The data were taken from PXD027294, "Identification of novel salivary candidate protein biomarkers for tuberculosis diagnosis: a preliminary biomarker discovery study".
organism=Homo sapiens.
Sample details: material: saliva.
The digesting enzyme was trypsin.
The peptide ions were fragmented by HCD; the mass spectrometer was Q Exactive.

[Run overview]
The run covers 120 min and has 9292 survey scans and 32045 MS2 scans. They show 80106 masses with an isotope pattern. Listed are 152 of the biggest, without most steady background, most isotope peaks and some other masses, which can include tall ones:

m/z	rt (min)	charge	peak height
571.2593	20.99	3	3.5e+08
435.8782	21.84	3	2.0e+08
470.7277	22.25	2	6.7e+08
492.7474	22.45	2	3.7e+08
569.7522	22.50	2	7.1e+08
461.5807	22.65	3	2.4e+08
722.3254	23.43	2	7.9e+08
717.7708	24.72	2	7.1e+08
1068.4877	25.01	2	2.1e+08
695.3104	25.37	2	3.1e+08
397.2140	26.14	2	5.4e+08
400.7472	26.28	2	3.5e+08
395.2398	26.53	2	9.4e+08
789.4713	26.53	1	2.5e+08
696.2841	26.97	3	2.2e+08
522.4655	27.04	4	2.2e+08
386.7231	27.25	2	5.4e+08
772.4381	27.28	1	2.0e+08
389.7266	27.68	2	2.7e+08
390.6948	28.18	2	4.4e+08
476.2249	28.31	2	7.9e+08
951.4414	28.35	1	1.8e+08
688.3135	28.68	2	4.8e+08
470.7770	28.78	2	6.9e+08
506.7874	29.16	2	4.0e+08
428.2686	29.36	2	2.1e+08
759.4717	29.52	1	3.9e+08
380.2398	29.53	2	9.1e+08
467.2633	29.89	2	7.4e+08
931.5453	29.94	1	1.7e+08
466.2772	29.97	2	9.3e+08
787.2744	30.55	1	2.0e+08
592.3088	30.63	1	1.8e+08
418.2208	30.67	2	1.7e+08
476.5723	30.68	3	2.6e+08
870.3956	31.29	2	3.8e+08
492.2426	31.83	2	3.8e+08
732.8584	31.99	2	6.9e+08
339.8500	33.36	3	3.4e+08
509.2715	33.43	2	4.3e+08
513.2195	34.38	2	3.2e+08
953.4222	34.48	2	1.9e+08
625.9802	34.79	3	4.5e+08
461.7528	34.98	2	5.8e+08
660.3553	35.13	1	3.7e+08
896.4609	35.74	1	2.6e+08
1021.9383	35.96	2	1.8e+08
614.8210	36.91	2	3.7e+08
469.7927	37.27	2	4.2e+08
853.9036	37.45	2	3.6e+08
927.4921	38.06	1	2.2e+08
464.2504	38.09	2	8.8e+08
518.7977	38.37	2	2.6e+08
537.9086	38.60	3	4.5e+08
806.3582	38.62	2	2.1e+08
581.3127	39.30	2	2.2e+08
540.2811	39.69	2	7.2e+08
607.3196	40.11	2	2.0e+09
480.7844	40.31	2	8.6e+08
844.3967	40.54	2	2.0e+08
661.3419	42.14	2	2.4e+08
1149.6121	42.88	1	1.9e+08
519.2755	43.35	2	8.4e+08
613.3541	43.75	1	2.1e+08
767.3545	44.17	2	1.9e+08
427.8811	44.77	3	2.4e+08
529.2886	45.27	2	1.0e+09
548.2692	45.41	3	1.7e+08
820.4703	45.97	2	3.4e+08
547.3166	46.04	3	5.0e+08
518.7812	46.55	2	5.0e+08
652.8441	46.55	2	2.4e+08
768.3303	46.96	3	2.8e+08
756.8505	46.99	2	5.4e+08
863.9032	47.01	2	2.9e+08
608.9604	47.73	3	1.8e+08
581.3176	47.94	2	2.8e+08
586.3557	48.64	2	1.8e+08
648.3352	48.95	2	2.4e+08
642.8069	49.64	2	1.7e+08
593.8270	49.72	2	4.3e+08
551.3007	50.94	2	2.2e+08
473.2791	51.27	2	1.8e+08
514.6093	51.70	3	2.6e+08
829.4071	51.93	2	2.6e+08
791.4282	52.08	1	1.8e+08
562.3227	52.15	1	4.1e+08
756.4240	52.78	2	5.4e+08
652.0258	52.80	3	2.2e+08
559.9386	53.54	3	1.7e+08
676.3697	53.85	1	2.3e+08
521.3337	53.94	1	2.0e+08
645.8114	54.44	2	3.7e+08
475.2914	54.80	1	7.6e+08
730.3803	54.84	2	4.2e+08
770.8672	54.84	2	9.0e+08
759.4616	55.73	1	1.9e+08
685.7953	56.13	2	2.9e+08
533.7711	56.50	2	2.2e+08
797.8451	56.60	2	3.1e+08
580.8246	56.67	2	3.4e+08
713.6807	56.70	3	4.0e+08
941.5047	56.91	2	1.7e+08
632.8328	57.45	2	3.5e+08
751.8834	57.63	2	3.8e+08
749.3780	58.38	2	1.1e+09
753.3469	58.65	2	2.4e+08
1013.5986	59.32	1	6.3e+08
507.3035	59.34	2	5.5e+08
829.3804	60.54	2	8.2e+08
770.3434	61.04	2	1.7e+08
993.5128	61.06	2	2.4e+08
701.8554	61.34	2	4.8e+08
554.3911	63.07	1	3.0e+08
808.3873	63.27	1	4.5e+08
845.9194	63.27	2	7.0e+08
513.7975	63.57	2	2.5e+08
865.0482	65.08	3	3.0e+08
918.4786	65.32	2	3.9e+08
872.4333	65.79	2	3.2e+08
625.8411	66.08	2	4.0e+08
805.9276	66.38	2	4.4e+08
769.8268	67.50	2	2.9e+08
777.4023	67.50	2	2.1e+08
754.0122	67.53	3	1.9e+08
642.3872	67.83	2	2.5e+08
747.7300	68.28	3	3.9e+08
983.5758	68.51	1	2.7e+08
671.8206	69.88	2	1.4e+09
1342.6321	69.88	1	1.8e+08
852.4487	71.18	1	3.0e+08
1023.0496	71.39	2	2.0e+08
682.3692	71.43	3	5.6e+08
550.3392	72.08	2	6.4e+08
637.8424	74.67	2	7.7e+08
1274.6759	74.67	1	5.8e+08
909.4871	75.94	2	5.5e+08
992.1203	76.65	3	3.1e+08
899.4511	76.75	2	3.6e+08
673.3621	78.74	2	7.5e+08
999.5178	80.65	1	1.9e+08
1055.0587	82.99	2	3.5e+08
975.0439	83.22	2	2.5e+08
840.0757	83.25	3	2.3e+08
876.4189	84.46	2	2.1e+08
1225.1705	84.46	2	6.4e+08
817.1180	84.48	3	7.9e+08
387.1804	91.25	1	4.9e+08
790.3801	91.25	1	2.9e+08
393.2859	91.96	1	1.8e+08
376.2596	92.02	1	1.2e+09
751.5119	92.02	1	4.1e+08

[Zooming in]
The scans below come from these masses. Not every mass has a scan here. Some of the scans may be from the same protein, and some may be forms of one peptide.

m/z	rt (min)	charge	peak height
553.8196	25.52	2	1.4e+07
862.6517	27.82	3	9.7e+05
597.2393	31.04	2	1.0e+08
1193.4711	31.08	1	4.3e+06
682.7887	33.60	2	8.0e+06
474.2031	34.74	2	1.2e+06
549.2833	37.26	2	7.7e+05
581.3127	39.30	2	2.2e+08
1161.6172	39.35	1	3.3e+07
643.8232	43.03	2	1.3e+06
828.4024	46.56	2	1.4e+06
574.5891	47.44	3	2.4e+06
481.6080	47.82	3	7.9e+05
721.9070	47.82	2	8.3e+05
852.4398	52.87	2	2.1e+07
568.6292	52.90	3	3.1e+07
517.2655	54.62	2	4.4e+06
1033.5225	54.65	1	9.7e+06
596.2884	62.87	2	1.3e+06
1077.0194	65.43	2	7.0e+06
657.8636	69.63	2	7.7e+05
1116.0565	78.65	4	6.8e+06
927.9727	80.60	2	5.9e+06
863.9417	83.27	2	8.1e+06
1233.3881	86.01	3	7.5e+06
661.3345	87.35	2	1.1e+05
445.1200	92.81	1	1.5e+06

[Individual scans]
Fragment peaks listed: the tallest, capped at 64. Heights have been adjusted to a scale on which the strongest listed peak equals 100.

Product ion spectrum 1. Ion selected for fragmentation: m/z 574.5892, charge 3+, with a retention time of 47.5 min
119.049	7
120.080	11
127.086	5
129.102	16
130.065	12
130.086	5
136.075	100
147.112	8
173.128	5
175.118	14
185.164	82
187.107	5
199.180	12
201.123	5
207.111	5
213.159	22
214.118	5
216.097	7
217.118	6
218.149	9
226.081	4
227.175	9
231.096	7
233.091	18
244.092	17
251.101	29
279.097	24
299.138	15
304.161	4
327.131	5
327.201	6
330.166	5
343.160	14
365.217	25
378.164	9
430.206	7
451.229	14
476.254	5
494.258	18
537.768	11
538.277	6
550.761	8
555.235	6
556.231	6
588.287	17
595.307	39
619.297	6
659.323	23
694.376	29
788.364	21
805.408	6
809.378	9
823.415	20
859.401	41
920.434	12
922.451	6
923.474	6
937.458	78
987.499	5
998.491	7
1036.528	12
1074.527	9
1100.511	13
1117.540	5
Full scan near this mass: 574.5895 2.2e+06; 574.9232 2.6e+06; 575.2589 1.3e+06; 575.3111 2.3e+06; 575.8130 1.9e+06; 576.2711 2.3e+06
Peak identities: -
Peptide call: not identified

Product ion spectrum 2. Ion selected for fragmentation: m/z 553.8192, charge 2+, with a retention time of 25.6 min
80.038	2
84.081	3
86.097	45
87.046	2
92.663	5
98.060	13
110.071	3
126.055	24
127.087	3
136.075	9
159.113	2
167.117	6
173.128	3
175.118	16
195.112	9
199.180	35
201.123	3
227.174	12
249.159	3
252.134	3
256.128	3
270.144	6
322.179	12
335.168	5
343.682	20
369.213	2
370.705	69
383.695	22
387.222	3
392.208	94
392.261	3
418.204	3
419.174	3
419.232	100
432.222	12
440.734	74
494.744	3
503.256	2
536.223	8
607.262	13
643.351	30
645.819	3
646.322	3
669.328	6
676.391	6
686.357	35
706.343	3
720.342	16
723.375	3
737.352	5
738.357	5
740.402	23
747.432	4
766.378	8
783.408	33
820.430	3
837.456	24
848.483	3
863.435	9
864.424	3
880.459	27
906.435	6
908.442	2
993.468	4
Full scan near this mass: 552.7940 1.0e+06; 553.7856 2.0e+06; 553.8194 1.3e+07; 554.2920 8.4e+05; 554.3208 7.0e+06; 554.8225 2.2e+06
Peak identities: 175.118 = y_1+ | 418.204 = y_3+ | 686.357 = y_5+ | 343.682 = y_5++ | 783.408 = y_6+ | 392.208 = y_6++ | 880.459 = y_7+ | 440.734 = y_7++ | 227.174 = b_2+ | 669.328 = y_5-NH3+ | 335.168 = y_5-NH3++ | 766.378 = y_6-NH3+ | 383.695 = y_6-NH3++ | 863.435 = y_7-NH3+ | 432.222 = y_7-NH3++ | 199.180 = a_2+ | 167.117 = internal PP-CO | 195.112 = internal PP | 86.097 = imm. L/I
Peptide call: LLPPPK(+43.01)NER 90%

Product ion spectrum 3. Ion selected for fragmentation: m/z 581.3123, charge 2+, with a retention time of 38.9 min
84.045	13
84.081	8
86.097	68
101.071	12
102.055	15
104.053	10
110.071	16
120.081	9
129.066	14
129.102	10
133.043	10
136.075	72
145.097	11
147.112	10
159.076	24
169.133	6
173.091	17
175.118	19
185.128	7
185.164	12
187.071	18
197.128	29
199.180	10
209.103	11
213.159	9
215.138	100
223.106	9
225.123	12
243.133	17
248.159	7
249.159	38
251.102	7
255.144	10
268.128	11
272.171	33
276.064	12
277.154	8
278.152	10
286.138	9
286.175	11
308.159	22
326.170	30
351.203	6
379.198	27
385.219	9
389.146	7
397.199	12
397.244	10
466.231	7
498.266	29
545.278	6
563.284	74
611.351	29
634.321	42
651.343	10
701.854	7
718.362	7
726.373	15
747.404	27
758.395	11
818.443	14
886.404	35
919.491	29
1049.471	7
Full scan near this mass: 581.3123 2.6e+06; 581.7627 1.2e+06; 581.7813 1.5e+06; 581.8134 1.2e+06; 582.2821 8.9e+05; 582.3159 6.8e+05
Peak identities: 147.112 = y_1+ | 278.152 = y_2+ | 379.198 = y_3+ | 466.231 = y_4+ | 563.284 = y_5+ | 634.321 = y_6+ | 747.404 = y_7+ | 818.443 = y_8+ | 919.491 = y_9+ | 243.133 = b_2+ | 129.102 = y_1-H2O+ | 545.278 = y_5-H2O+ | 225.123 = b_2-H2O+ | 326.170 = b_3-H2O+ | 102.055 = a_1+ | 215.138 = a_2+ | 145.097 = internal TA-CO | 173.091 = internal TA | 185.128 = internal AL | 268.128 = internal PST-H2O | 286.138 = internal PST | 286.175 = internal ITA | 84.045 = imm. E-H2O | 84.081 = imm. K-NH3 | 86.097 = imm. L/I | 104.053 = imm. M
Peptide call: EITALAPSTMK 99%

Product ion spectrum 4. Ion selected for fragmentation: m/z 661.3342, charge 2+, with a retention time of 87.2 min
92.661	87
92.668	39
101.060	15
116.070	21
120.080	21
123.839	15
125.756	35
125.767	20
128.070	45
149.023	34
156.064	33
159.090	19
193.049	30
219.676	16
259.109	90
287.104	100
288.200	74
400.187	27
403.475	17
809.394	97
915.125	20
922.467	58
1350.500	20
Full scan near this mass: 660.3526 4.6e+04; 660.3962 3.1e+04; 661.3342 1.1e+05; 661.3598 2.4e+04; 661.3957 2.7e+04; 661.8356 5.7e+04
Peak identities: 288.200 = y_2+ | 809.394 = y_6+ | 922.467 = y_7+ | 287.104 = b_2+ | 400.187 = b_3+ | 259.109 = a_2+ | 159.090 = imm. W
Peptide call: (+42.01)-PM(+15.99)ILGYWDIR 90%

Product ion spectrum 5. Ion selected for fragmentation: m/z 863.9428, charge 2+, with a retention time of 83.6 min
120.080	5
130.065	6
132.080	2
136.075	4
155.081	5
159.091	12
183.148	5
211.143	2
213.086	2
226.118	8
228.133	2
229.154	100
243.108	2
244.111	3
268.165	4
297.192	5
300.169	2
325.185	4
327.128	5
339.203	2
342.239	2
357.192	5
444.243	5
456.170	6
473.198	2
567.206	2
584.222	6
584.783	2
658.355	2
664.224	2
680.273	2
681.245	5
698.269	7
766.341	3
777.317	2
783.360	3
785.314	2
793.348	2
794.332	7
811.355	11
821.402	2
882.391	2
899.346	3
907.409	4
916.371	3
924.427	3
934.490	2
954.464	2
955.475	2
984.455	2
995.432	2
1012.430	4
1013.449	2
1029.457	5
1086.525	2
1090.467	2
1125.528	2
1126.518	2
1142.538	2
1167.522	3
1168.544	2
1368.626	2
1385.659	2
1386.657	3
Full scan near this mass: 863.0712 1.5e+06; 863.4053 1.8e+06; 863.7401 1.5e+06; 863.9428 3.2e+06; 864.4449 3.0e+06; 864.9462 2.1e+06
Peak identities: 229.154 = y_2+ | 342.239 = y_3+ | 916.371 = b_8+ | 1029.457 = b_9+ | 1142.538 = b_10+ | 1385.659 = b_12+ | 211.143 = y_2-H2O+ | 785.314 = b_7-NH3+ | 899.346 = b_8-NH3+ | 1012.430 = b_9-NH3+ | 1125.528 = b_10-NH3+ | 1368.626 = b_12-NH3+ | 213.086 = internal PD | 228.133 = internal NI | 243.108 = internal QN | 268.165 = internal GLP | 300.169 = internal LW | 327.128 = internal PDN | 357.192 = internal LWG | 456.170 = internal PDNE | 698.269 = internal PDNEQN | 120.080 = imm. F | 159.091 = imm. W | 1386.657 = b_12+ iso1
Peptide call: FAPDNEQNILWGLPL 85%; else other 15%

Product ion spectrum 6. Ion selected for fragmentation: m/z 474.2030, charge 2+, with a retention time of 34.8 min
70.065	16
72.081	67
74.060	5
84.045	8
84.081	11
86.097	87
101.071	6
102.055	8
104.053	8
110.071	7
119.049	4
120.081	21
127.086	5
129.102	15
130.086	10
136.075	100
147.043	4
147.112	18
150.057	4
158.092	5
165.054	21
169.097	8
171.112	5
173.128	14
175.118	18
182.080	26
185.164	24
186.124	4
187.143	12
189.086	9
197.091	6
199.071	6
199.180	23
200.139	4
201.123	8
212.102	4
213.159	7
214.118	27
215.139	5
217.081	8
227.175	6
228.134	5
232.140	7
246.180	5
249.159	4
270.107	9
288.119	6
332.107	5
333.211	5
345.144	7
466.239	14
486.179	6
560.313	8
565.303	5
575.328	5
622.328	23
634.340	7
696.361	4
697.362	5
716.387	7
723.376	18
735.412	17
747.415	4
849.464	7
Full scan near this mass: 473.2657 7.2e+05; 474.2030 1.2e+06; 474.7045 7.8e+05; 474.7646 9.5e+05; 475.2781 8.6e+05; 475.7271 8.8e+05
Peak identities: -
Peptide call: unassigned

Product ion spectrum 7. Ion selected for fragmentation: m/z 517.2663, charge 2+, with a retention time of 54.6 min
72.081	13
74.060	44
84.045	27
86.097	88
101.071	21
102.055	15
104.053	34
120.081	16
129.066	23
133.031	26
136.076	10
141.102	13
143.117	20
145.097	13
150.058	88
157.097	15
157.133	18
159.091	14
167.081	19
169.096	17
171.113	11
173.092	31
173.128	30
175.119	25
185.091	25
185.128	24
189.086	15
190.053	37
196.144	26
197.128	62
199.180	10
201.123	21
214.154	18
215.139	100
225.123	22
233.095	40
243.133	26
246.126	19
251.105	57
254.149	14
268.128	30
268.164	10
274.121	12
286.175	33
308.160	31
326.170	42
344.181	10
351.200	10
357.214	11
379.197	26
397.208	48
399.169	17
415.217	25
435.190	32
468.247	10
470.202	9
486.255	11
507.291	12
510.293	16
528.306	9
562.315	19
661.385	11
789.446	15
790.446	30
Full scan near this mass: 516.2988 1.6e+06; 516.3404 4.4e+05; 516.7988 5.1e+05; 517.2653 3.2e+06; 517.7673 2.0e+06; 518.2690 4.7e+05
Relative to scan 3, the neutral mass is about 128.09 Da lighter. Shared peaks include scan 3's b_2+. Moved by the same mass: scan 3's y_2+ to 150.058 (y_1+ here), y_3+ to 251.105 (y_2+ here), y_5+ to 435.190 (y_4+ here).
Peak identities: 150.058 = y_1+ | 251.105 = y_2+ | 435.190 = y_4+ | 243.133 = b_2+ | 344.181 = b_3+ | 415.217 = b_4+ | 528.306 = b_5+ | 233.095 = y_2-H2O+ | 225.123 = b_2-H2O+ | 326.170 = b_3-H2O+ | 397.208 = b_4-H2O+ | 510.293 = b_5-H2O+ | 102.055 = a_1+ | 215.139 = a_2+ | 141.102 = internal AP-CO | 145.097 = internal TA-CO | 157.097 = internal PS-CO | 157.133 = internal AL-CO | 167.081 = internal PS-H2O | 169.096 = internal AP | 173.092 = internal TA | 185.091 = internal PS | 185.128 = internal AL | 189.086 = internal ST | 268.164 = internal ITA-H2O | 286.175 = internal ITA | 357.214 = internal TALA | 74.060 = imm. T | 84.045 = imm. E-H2O | 86.097 = imm. L/I | 104.053 = imm. M
Peptide call: EITALAPSTM 99%

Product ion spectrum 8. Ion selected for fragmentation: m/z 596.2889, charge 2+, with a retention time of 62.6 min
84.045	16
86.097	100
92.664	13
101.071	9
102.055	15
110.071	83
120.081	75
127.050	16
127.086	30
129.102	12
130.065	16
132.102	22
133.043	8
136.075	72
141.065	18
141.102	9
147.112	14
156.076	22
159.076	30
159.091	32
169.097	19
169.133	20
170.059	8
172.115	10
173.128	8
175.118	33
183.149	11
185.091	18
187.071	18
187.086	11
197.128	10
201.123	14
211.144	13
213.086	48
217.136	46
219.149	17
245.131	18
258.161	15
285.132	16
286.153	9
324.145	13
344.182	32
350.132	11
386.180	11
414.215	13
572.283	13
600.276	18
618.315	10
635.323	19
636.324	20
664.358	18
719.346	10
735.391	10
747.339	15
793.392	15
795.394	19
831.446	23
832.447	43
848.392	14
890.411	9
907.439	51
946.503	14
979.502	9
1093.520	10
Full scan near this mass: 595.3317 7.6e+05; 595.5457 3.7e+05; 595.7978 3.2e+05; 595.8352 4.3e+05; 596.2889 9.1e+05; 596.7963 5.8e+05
Peak identities: 132.102 = y_1+ | 344.182 = y_3+ | 187.071 = b_2+ | 350.132 = b_3+ | 600.276 = b_5+ | 747.339 = b_6+ | 848.392 = b_7+ | 159.076 = a_2+ | 572.283 = a_5+ | 719.346 = a_6+ | 386.180 = internal HFT | 414.215 = internal YIH | 84.045 = imm. E-H2O | 86.097 = imm. L/I | 102.055 = imm. E | 110.071 = imm. H | 120.081 = imm. F | 136.075 = imm. Y
Peptide call: GEYIHFTPDL 65%; else other 35%

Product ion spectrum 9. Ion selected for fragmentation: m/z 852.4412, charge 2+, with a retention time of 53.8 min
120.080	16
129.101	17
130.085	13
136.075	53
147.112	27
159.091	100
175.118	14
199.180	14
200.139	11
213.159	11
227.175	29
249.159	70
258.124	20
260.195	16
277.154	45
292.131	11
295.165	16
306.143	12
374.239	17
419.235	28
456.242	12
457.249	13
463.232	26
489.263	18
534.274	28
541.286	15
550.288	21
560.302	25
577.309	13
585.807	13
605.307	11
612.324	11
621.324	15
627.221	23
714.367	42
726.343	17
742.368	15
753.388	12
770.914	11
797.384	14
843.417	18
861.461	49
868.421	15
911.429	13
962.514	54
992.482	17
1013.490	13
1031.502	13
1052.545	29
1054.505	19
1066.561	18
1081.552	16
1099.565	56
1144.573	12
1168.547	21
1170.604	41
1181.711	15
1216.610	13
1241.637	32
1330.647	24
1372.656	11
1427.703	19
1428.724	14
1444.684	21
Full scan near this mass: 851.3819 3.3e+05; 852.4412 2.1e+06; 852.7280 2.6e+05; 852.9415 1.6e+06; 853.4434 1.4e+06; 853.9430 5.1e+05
Peak identities: 147.112 = y_1+ | 260.195 = y_2+ | 374.239 = y_3+ | 489.263 = y_4+ | 560.302 = y_5+ | 861.461 = y_8+ | 962.514 = y_9+ | 1099.565 = y_10+ | 550.288 = y_10++ | 1170.604 = y_11+ | 585.807 = y_11++ | 1241.637 = y_12+ | 621.324 = y_12++ | 1427.703 = y_13+ | 714.367 = y_13++ | 770.914 = y_14++ | 277.154 = b_2+ | 463.232 = b_3+ | 534.274 = b_4+ | 605.307 = b_5+ | 742.368 = b_6+ | 843.417 = b_7+ | 1031.502 = b_9+ | 1144.573 = b_10+ | 1330.647 = b_12+ | 1444.684 = b_13+ | 129.101 = y_1-H2O+ | 130.085 = y_1-NH3+ | 1081.552 = y_10-H2O+ | 541.286 = y_10-H2O++ | 612.324 = y_12-H2O++ | 1013.490 = b_9-H2O+ | 249.159 = a_2+ | 577.309 = a_5+ | 258.124 = internal WA | 136.075 = imm. Y | 159.091 = imm. W
Peptide call: YLWAAHTSTLADNIK 99%

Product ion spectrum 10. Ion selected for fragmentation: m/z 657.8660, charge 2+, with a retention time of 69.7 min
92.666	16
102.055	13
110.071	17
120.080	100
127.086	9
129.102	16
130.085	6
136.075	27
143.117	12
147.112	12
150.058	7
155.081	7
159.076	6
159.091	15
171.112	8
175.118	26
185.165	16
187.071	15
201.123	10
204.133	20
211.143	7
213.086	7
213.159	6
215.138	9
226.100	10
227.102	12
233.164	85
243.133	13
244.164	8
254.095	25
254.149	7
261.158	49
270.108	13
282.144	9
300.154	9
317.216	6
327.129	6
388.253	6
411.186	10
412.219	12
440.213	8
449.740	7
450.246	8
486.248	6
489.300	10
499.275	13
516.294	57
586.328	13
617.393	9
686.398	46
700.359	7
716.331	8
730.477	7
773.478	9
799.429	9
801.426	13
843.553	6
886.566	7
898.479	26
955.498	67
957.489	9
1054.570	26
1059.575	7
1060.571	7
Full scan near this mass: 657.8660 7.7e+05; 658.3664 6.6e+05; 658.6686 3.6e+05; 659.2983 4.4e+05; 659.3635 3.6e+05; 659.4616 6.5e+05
Peak identities: 175.118 = y_1+ | 516.294 = y_4+ | 686.398 = y_6+ | 801.426 = y_7+ | 898.479 = y_8+ | 449.740 = y_8++ | 955.498 = y_9+ | 1054.570 = y_10+ | 261.158 = b_2+ | 799.429 = b_8+ | 233.164 = a_2+ | 127.086 = internal GP-CO | 143.117 = internal GI-CO | 155.081 = internal GP | 171.112 = internal GI | 185.165 = internal LV-CO | 211.143 = internal IP | 213.086 = internal PD | 213.159 = internal LV | 254.149 = internal VGP | 270.108 = internal GPD | 327.129 = internal GPDG | 120.080 = imm. F | 450.246 = y_8++ iso1
Peptide call: FLVGPDGIPIMR 99%

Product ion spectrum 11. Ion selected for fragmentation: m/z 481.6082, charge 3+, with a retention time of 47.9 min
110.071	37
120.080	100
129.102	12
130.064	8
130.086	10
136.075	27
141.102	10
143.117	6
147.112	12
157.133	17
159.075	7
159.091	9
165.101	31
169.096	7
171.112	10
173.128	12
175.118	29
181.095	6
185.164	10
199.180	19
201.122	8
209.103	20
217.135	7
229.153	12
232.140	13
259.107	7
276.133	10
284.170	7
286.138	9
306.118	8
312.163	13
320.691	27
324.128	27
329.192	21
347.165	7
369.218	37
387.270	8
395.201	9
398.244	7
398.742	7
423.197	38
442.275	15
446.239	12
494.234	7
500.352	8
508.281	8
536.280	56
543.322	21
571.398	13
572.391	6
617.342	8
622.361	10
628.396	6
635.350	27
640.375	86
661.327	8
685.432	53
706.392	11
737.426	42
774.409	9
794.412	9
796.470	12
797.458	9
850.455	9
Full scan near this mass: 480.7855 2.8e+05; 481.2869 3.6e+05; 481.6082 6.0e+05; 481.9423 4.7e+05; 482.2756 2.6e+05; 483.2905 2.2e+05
Peak identities: 175.118 = y_1+ | 232.140 = y_2+ | 329.192 = y_3+ | 165.101 = y_3++ | 442.275 = y_4+ | 543.322 = y_5+ | 640.375 = y_6+ | 320.691 = y_6++ | 737.426 = y_7+ | 369.218 = y_7++ | 209.103 = b_2+ | 324.128 = b_3+ | 423.197 = b_4+ | 536.280 = b_5+ | 635.350 = b_6+ | 706.392 = b_7+ | 312.163 = y_3-NH3+ | 622.361 = y_6-H2O+ | 306.118 = b_3-H2O+ | 617.342 = b_6-H2O+ | 395.201 = a_4+ | 141.102 = internal AP-CO | 143.117 = internal VA-CO | 169.096 = internal AP | 171.112 = internal VA | 286.138 = internal ADV | 110.071 = imm. H
Peptide call: HADVIVAPPTLPGR 99%

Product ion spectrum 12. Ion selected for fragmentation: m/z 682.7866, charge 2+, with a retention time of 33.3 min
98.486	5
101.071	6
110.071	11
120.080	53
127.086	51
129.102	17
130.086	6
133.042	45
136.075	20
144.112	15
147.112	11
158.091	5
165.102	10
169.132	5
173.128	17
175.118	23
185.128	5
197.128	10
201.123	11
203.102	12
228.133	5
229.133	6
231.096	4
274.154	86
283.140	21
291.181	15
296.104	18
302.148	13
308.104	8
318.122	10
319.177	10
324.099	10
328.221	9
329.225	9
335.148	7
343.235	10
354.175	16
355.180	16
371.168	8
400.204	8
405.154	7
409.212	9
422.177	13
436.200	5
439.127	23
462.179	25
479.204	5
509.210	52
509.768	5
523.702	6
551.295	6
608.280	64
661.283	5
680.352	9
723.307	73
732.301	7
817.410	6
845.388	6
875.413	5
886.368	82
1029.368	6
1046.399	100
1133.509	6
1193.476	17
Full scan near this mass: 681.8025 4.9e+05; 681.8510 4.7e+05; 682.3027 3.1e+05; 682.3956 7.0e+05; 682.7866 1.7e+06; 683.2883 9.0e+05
Peak identities: 175.118 = y_1+ | 335.148 = y_2+ | 422.177 = y_3+ | 509.210 = y_4+ | 608.280 = y_5+ | 723.307 = y_6+ | 886.368 = y_7+ | 1046.399 = y_8+ | 523.702 = y_8++ | 1193.476 = y_9+ | 319.177 = b_2+ | 479.204 = b_3+ | 158.091 = y_1-NH3+ | 318.122 = y_2-NH3+ | 405.154 = y_3-NH3+ | 1029.368 = y_8-NH3+ | 302.148 = b_2-NH3+ | 462.179 = b_3-NH3+ | 144.112 = a_1+ | 291.181 = a_2+ | 296.104 = internal C(+57.02)Y-CO | 308.104 = internal FC(+57.02) | 324.099 = internal C(+57.02)Y | 439.127 = internal C(+57.02)YD | 120.080 = imm. F | 133.042 = imm. C(cam) | 136.075 = imm. Y
Peptide call: K(+43.01)FC(+57.02)YDVSSC(+57.02)R 55%; else (+43.01)-KFC(+57.02)YDVSSC(+57.02)R 35%

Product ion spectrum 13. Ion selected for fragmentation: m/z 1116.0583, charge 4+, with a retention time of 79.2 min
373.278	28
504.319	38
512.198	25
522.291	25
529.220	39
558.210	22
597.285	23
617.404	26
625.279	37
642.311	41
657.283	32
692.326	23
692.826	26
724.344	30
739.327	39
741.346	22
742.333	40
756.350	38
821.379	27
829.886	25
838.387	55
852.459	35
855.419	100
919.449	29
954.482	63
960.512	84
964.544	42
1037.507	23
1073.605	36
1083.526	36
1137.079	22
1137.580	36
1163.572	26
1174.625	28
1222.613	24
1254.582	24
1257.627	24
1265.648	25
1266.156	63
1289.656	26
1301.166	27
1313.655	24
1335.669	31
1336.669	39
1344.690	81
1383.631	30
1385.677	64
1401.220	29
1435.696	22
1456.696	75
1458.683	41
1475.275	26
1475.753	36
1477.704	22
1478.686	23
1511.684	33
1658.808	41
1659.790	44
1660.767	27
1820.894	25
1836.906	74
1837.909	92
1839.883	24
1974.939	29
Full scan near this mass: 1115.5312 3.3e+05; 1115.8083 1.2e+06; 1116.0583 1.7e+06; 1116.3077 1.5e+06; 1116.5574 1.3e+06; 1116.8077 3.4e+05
Peak identities: 373.278 = y_3+ | 504.319 = y_4+ | 617.404 = y_5+ | 960.512 = y_8+ | 1073.605 = y_9+ | 1475.753 = y_26++ | 529.220 = b_5+ | 642.311 = b_6+ | 756.350 = b_7+ | 855.419 = b_8+ | 954.482 = b_9+ | 1083.526 = b_10+ | 1254.582 = b_12+ | 1383.631 = b_13+ | 1511.684 = b_14+ | 1222.613 = b_23++ | 1257.627 = y_22-H2O++ | 1336.669 = y_24-H2O++ | 512.198 = b_5-NH3+ | 625.279 = b_6-NH3+ | 739.327 = b_7-NH3+ | 838.387 = b_8-NH3+ | 1477.704 = b_27-H2O++
Peptide call: LGEDNINVVEGNEQFISASKSIVH(+15.99)PS(+27.99)YNSNTLNNDIMLIK 30%; else LGEDNINVVEGNEQFISASKSIVHP(+15.99)S(+27.99)YNSNTLNNDIMLIK 10%; else other 60%

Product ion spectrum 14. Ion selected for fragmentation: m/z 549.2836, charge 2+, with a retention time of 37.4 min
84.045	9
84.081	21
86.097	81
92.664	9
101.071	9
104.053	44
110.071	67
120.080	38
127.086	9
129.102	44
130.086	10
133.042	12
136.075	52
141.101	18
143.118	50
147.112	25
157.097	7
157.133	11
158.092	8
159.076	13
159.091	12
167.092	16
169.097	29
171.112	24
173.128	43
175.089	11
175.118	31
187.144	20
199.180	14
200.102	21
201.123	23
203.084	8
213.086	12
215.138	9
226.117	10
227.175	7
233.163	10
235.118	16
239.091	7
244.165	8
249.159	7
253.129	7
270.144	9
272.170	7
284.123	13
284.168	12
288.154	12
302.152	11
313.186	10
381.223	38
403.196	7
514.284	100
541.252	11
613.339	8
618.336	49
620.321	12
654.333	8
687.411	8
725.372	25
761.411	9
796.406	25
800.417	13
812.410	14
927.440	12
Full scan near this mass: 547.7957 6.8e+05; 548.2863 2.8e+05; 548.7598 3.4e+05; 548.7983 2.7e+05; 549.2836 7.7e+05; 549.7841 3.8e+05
Peak identities: 147.112 = y_1+ | 284.168 = y_2+ | 381.223 = y_3+ | 541.252 = y_4+ | 654.333 = y_5+ | 725.372 = y_6+ | 796.406 = y_7+ | 927.440 = y_8+ | 171.112 = b_2+ | 302.152 = b_3+ | 129.102 = y_1-H2O+ | 130.086 = y_1-NH3+ | 143.118 = a_2+ | 84.081 = imm. K-NH3 | 86.097 = imm. L/I | 104.053 = imm. M | 110.071 = imm. H | 133.042 = imm. C(cam)
Peptide call: GLMAALC(+57.02)PHK 99%

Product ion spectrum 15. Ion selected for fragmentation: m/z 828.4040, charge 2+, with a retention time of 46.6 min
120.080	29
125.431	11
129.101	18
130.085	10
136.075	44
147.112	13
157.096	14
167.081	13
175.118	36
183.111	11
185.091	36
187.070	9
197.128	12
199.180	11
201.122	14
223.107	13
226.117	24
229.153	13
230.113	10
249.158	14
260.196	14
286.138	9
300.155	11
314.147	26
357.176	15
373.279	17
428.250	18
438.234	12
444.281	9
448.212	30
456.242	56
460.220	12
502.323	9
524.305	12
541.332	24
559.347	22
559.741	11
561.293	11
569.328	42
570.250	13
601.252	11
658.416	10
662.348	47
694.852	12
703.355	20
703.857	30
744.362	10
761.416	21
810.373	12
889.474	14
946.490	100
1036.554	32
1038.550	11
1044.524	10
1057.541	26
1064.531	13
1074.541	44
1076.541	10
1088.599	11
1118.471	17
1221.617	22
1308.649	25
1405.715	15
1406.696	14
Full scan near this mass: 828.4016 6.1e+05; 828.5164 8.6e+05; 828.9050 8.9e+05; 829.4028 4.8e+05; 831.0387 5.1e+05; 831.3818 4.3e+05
Peak identities: 147.112 = y_1+ | 448.212 = y_4+ | 561.293 = y_5+ | 662.348 = y_6+ | 761.416 = y_7+ | 889.474 = y_8+ | 946.490 = y_9+ | 1074.541 = y_10+ | 1221.617 = y_11+ | 1308.649 = y_12+ | 1405.715 = y_13+ | 703.355 = y_13++ | 130.085 = y_1-NH3+ | 1057.541 = y_10-NH3+ | 694.852 = y_13-NH3++ | 223.107 = a_2+ | 300.155 = internal IS(+27.99)A | 314.147 = internal QGQ | 460.220 = internal PSFQ | 120.080 = imm. F | 136.075 = imm. Y | 703.857 = y_13++ iso1
Peptide call: YSPSFQGQVTIS(+27.99)ADK 85%; else other 15%

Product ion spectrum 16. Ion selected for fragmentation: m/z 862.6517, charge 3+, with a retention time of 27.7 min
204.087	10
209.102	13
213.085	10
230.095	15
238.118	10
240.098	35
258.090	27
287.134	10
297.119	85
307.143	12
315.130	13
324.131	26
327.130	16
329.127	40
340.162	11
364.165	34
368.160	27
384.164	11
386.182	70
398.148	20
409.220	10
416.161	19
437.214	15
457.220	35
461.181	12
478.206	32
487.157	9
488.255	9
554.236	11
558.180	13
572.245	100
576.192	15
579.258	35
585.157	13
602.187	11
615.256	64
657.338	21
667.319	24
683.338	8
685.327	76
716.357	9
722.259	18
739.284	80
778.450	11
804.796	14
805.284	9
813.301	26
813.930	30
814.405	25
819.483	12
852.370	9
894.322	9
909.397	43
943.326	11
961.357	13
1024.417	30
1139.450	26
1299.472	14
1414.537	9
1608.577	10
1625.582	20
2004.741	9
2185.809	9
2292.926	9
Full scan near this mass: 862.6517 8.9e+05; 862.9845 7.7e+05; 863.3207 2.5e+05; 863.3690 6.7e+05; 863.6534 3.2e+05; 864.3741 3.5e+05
Peak identities: 307.143 = y_2+ | 364.165 = y_3+ | 478.206 = y_4+ | 579.258 = y_5+ | 739.284 = y_6+ | 852.370 = y_7+ | 909.397 = y_8+ | 1024.417 = y_9+ | 1139.450 = y_10+ | 1299.472 = y_11+ | 1625.582 = y_14+ | 813.301 = y_14++ | 315.130 = b_3+ | 961.357 = b_9+ | 461.181 = y_4-NH3+ | 722.259 = y_6-NH3+ | 1608.577 = y_14-NH3+ | 804.796 = y_14-NH3++ | 240.098 = b_2-H2O+ | 297.119 = b_3-H2O+ | 368.160 = b_4-H2O+ | 943.326 = b_9-H2O+ | 287.134 = a_3+ | 213.085 = internal PD | 230.095 = internal PC(+57.02)-CO | 258.090 = internal PC(+57.02) | 327.130 = internal PDN | 329.127 = internal APC(+57.02) | 416.161 = internal PC(+57.02)AS | 487.157 = internal C(+57.02)PDN | 576.192 = internal PC(+57.02)ASC(+57.02) | 602.187 = internal PDNC(+57.02)D
Peptide call: EQGAPC(+57.02)ASC(+57.02)PDNC(+57.02)DDGLC(+57.02)TNGC(+57.02)K 99%

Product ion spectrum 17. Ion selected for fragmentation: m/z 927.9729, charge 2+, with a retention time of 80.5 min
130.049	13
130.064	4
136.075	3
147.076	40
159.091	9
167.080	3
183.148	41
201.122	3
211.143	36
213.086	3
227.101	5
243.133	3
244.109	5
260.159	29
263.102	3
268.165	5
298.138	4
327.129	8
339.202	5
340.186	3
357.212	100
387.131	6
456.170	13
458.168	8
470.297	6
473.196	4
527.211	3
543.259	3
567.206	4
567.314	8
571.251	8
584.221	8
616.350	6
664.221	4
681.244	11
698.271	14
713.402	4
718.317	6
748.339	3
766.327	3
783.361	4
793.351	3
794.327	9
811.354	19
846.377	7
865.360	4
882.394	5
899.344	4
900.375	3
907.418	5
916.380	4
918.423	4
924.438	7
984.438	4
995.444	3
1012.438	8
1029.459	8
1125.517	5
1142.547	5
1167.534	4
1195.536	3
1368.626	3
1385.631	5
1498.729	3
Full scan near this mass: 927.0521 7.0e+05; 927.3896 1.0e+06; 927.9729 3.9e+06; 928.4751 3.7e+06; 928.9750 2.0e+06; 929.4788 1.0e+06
Against scan 5, the neutral mass is about 128.06 Da heavier. Shared peaks include that scan's b_8+, b_9+, b_10+ and b_12+. Shifted by that mass: scan 5's y_2+ to 357.212 (y_3+ here), y_3+ to 470.297 (y_4+ here).
Peak identities: 147.076 = y_1+ | 260.159 = y_2+ | 357.212 = y_3+ | 470.297 = y_4+ | 713.402 = y_6+ | 916.380 = b_8+ | 1029.459 = b_9+ | 1142.547 = b_10+ | 1385.631 = b_12+ | 1498.729 = b_13+ | 130.049 = y_1-NH3+ | 243.133 = y_2-NH3+ | 339.202 = y_3-H2O+ | 340.186 = y_3-NH3+ | 899.344 = b_8-NH3+ | 1012.438 = b_9-NH3+ | 1125.517 = b_10-NH3+ | 1368.626 = b_12-NH3+ | 183.148 = internal LP-CO | 211.143 = internal LP | 213.086 = internal PD | 244.109 = internal WG | 268.165 = internal GLP | 327.129 = internal PDN | 456.170 = internal PDNE | 698.271 = internal PDNEQN | 159.091 = imm. W
Peptide call: FAPDNEQNILWGLPLQ 90%

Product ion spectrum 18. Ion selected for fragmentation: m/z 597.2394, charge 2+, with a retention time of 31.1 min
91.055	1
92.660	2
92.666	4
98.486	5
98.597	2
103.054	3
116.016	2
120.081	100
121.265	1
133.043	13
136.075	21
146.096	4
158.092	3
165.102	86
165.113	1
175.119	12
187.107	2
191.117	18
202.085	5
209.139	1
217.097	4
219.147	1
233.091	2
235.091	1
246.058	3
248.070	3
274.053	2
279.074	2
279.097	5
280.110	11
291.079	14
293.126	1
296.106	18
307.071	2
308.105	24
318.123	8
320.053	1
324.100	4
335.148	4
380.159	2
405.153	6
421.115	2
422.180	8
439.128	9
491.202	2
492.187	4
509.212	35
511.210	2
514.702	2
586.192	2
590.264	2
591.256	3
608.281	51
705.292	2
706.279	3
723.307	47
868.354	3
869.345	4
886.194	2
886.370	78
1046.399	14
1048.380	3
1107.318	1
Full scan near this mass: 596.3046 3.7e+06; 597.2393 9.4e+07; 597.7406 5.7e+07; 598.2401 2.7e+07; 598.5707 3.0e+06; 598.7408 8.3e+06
Peak identities: 175.119 = y_1+ | 335.148 = y_2+ | 422.180 = y_3+ | 509.212 = y_4+ | 608.281 = y_5+ | 723.307 = y_6+ | 886.370 = y_7+ | 1046.399 = y_8+ | 308.105 = b_2+ | 586.192 = b_4+ | 158.092 = y_1-NH3+ | 318.123 = y_2-NH3+ | 405.153 = y_3-NH3+ | 491.202 = y_4-H2O+ | 492.187 = y_4-NH3+ | 590.264 = y_5-H2O+ | 591.256 = y_5-NH3+ | 705.292 = y_6-H2O+ | 706.279 = y_6-NH3+ | 868.354 = y_7-H2O+ | 869.345 = y_7-NH3+ | 514.702 = y_8-H2O++ | 280.110 = a_2+ | 187.107 = internal VS | 248.070 = internal SC(+57.02) | 279.097 = internal YD | 296.106 = internal C(+57.02)Y-CO | 324.100 = internal C(+57.02)Y | 439.128 = internal C(+57.02)YD | 120.081 = imm. F | 133.043 = imm. C(cam) | 136.075 = imm. Y
Peptide call: FC(+57.02)YDVSSC(+57.02)R 99%

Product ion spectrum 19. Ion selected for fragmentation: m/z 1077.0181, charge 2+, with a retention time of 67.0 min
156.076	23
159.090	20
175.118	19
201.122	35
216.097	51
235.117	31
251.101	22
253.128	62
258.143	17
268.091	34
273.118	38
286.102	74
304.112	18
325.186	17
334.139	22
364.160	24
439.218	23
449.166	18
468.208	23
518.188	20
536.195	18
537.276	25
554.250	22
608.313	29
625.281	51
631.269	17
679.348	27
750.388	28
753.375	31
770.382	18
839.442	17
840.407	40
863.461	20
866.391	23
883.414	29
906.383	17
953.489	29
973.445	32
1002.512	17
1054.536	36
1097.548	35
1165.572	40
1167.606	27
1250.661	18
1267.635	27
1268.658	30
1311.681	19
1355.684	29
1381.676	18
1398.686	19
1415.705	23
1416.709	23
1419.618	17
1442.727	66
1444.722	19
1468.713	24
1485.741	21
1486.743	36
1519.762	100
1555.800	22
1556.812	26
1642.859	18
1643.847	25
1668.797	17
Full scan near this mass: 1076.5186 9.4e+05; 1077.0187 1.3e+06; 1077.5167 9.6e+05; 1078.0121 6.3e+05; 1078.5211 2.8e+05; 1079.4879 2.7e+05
Peak identities: 156.076 = y_1+ | 253.128 = y_2+ | 537.276 = y_5+ | 608.313 = y_6+ | 679.348 = y_7+ | 750.388 = y_8+ | 863.461 = y_9+ | 1165.572 = y_12+ | 1519.762 = y_16+ | 216.097 = b_2+ | 273.118 = b_3+ | 235.117 = y_2-H2O+ | 364.160 = y_3-NH3+ | 258.143 = internal TGV | 325.186 = internal VQP
Peptide call: NTGMETPTGVC(+57.02)AALAAAGVQPH 90%

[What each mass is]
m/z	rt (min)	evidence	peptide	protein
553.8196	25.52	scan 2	LLPPPK(+43.01)NER	LEG1
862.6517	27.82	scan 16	EQGAPC(+57.02)ASC(+57.02)PDNC(+57.02)DDGLC(+57.02)TNGC(+57.02)K	CRISP3
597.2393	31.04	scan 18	FC(+57.02)YDVSSC(+57.02)R	LEG1
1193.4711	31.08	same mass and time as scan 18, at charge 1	FC(+57.02)YDVSSC(+57.02)R	LEG1
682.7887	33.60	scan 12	K(+43.01)FC(+57.02)YDVSSC(+57.02)R (site uncertain)	LEG1
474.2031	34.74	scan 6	no label	-
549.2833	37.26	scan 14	GLMAALC(+57.02)PHK	CD14
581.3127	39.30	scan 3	EITALAPSTMK	ACTG1 (or a close relative)
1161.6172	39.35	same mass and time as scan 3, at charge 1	EITALAPSTMK	ACTG1 (or a close relative)
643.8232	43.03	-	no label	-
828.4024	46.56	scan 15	YSPSFQGQVTIS(+27.99)ADK	IGHV5-51
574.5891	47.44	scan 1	no label	-
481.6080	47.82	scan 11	HADVIVAPPTLPGR	CLCA4
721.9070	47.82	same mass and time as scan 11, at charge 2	HADVIVAPPTLPGR	CLCA4
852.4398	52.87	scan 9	YLWAAHTSTLADNIK	LEG1
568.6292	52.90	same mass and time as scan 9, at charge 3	YLWAAHTSTLADNIK	LEG1
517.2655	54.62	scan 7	EITALAPSTM	ACTG1 (or a close relative)
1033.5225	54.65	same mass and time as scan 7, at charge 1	EITALAPSTM	ACTG1 (or a close relative)
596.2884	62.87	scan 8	GEYIHFTPDL (uncertain)	CLCA4, if the peptide is right
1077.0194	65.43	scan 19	NTGMETPTGVC(+57.02)AALAAAGVQPH	CD14
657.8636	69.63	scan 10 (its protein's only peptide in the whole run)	FLVGPDGIPIMR	GPX3 (rests on one peptide)
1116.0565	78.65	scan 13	LGEDNINVVEGNEQFISASKSIVH(+15.99)PS(+27.99)YNSNTLNNDIMLIK (only a guess)	PRSS1 of Bos taurus, a contaminant, if the peptide is right
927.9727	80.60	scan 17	FAPDNEQNILWGLPLQ	LEG1
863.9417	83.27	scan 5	FAPDNEQNILWGLPL	LEG1
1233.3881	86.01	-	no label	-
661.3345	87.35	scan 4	(+42.01)-PM(+15.99)ILGYWDIR	GSTM1
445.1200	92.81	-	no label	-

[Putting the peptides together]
- Scans 2, 5, 9, 12, 17 and 18: 6 peptides of Protein LEG1 homolog (LEG1, Q6P5S2). These scans cover residues 78-93, 158-176 and 206-220 of its 330 residues.
- Scans 3 and 7: 2 peptides of Actin, cytoplasmic 2 (ACTG1, P63261). These scans cover residues 316-326 of its 375 residues. Each could also come from a close relative.
- Scans 14 and 19: 2 peptides of Monocyte differentiation antigen CD14 (CD14, P08571). These scans cover residues 211-220 and 231-252 of its 375 residues.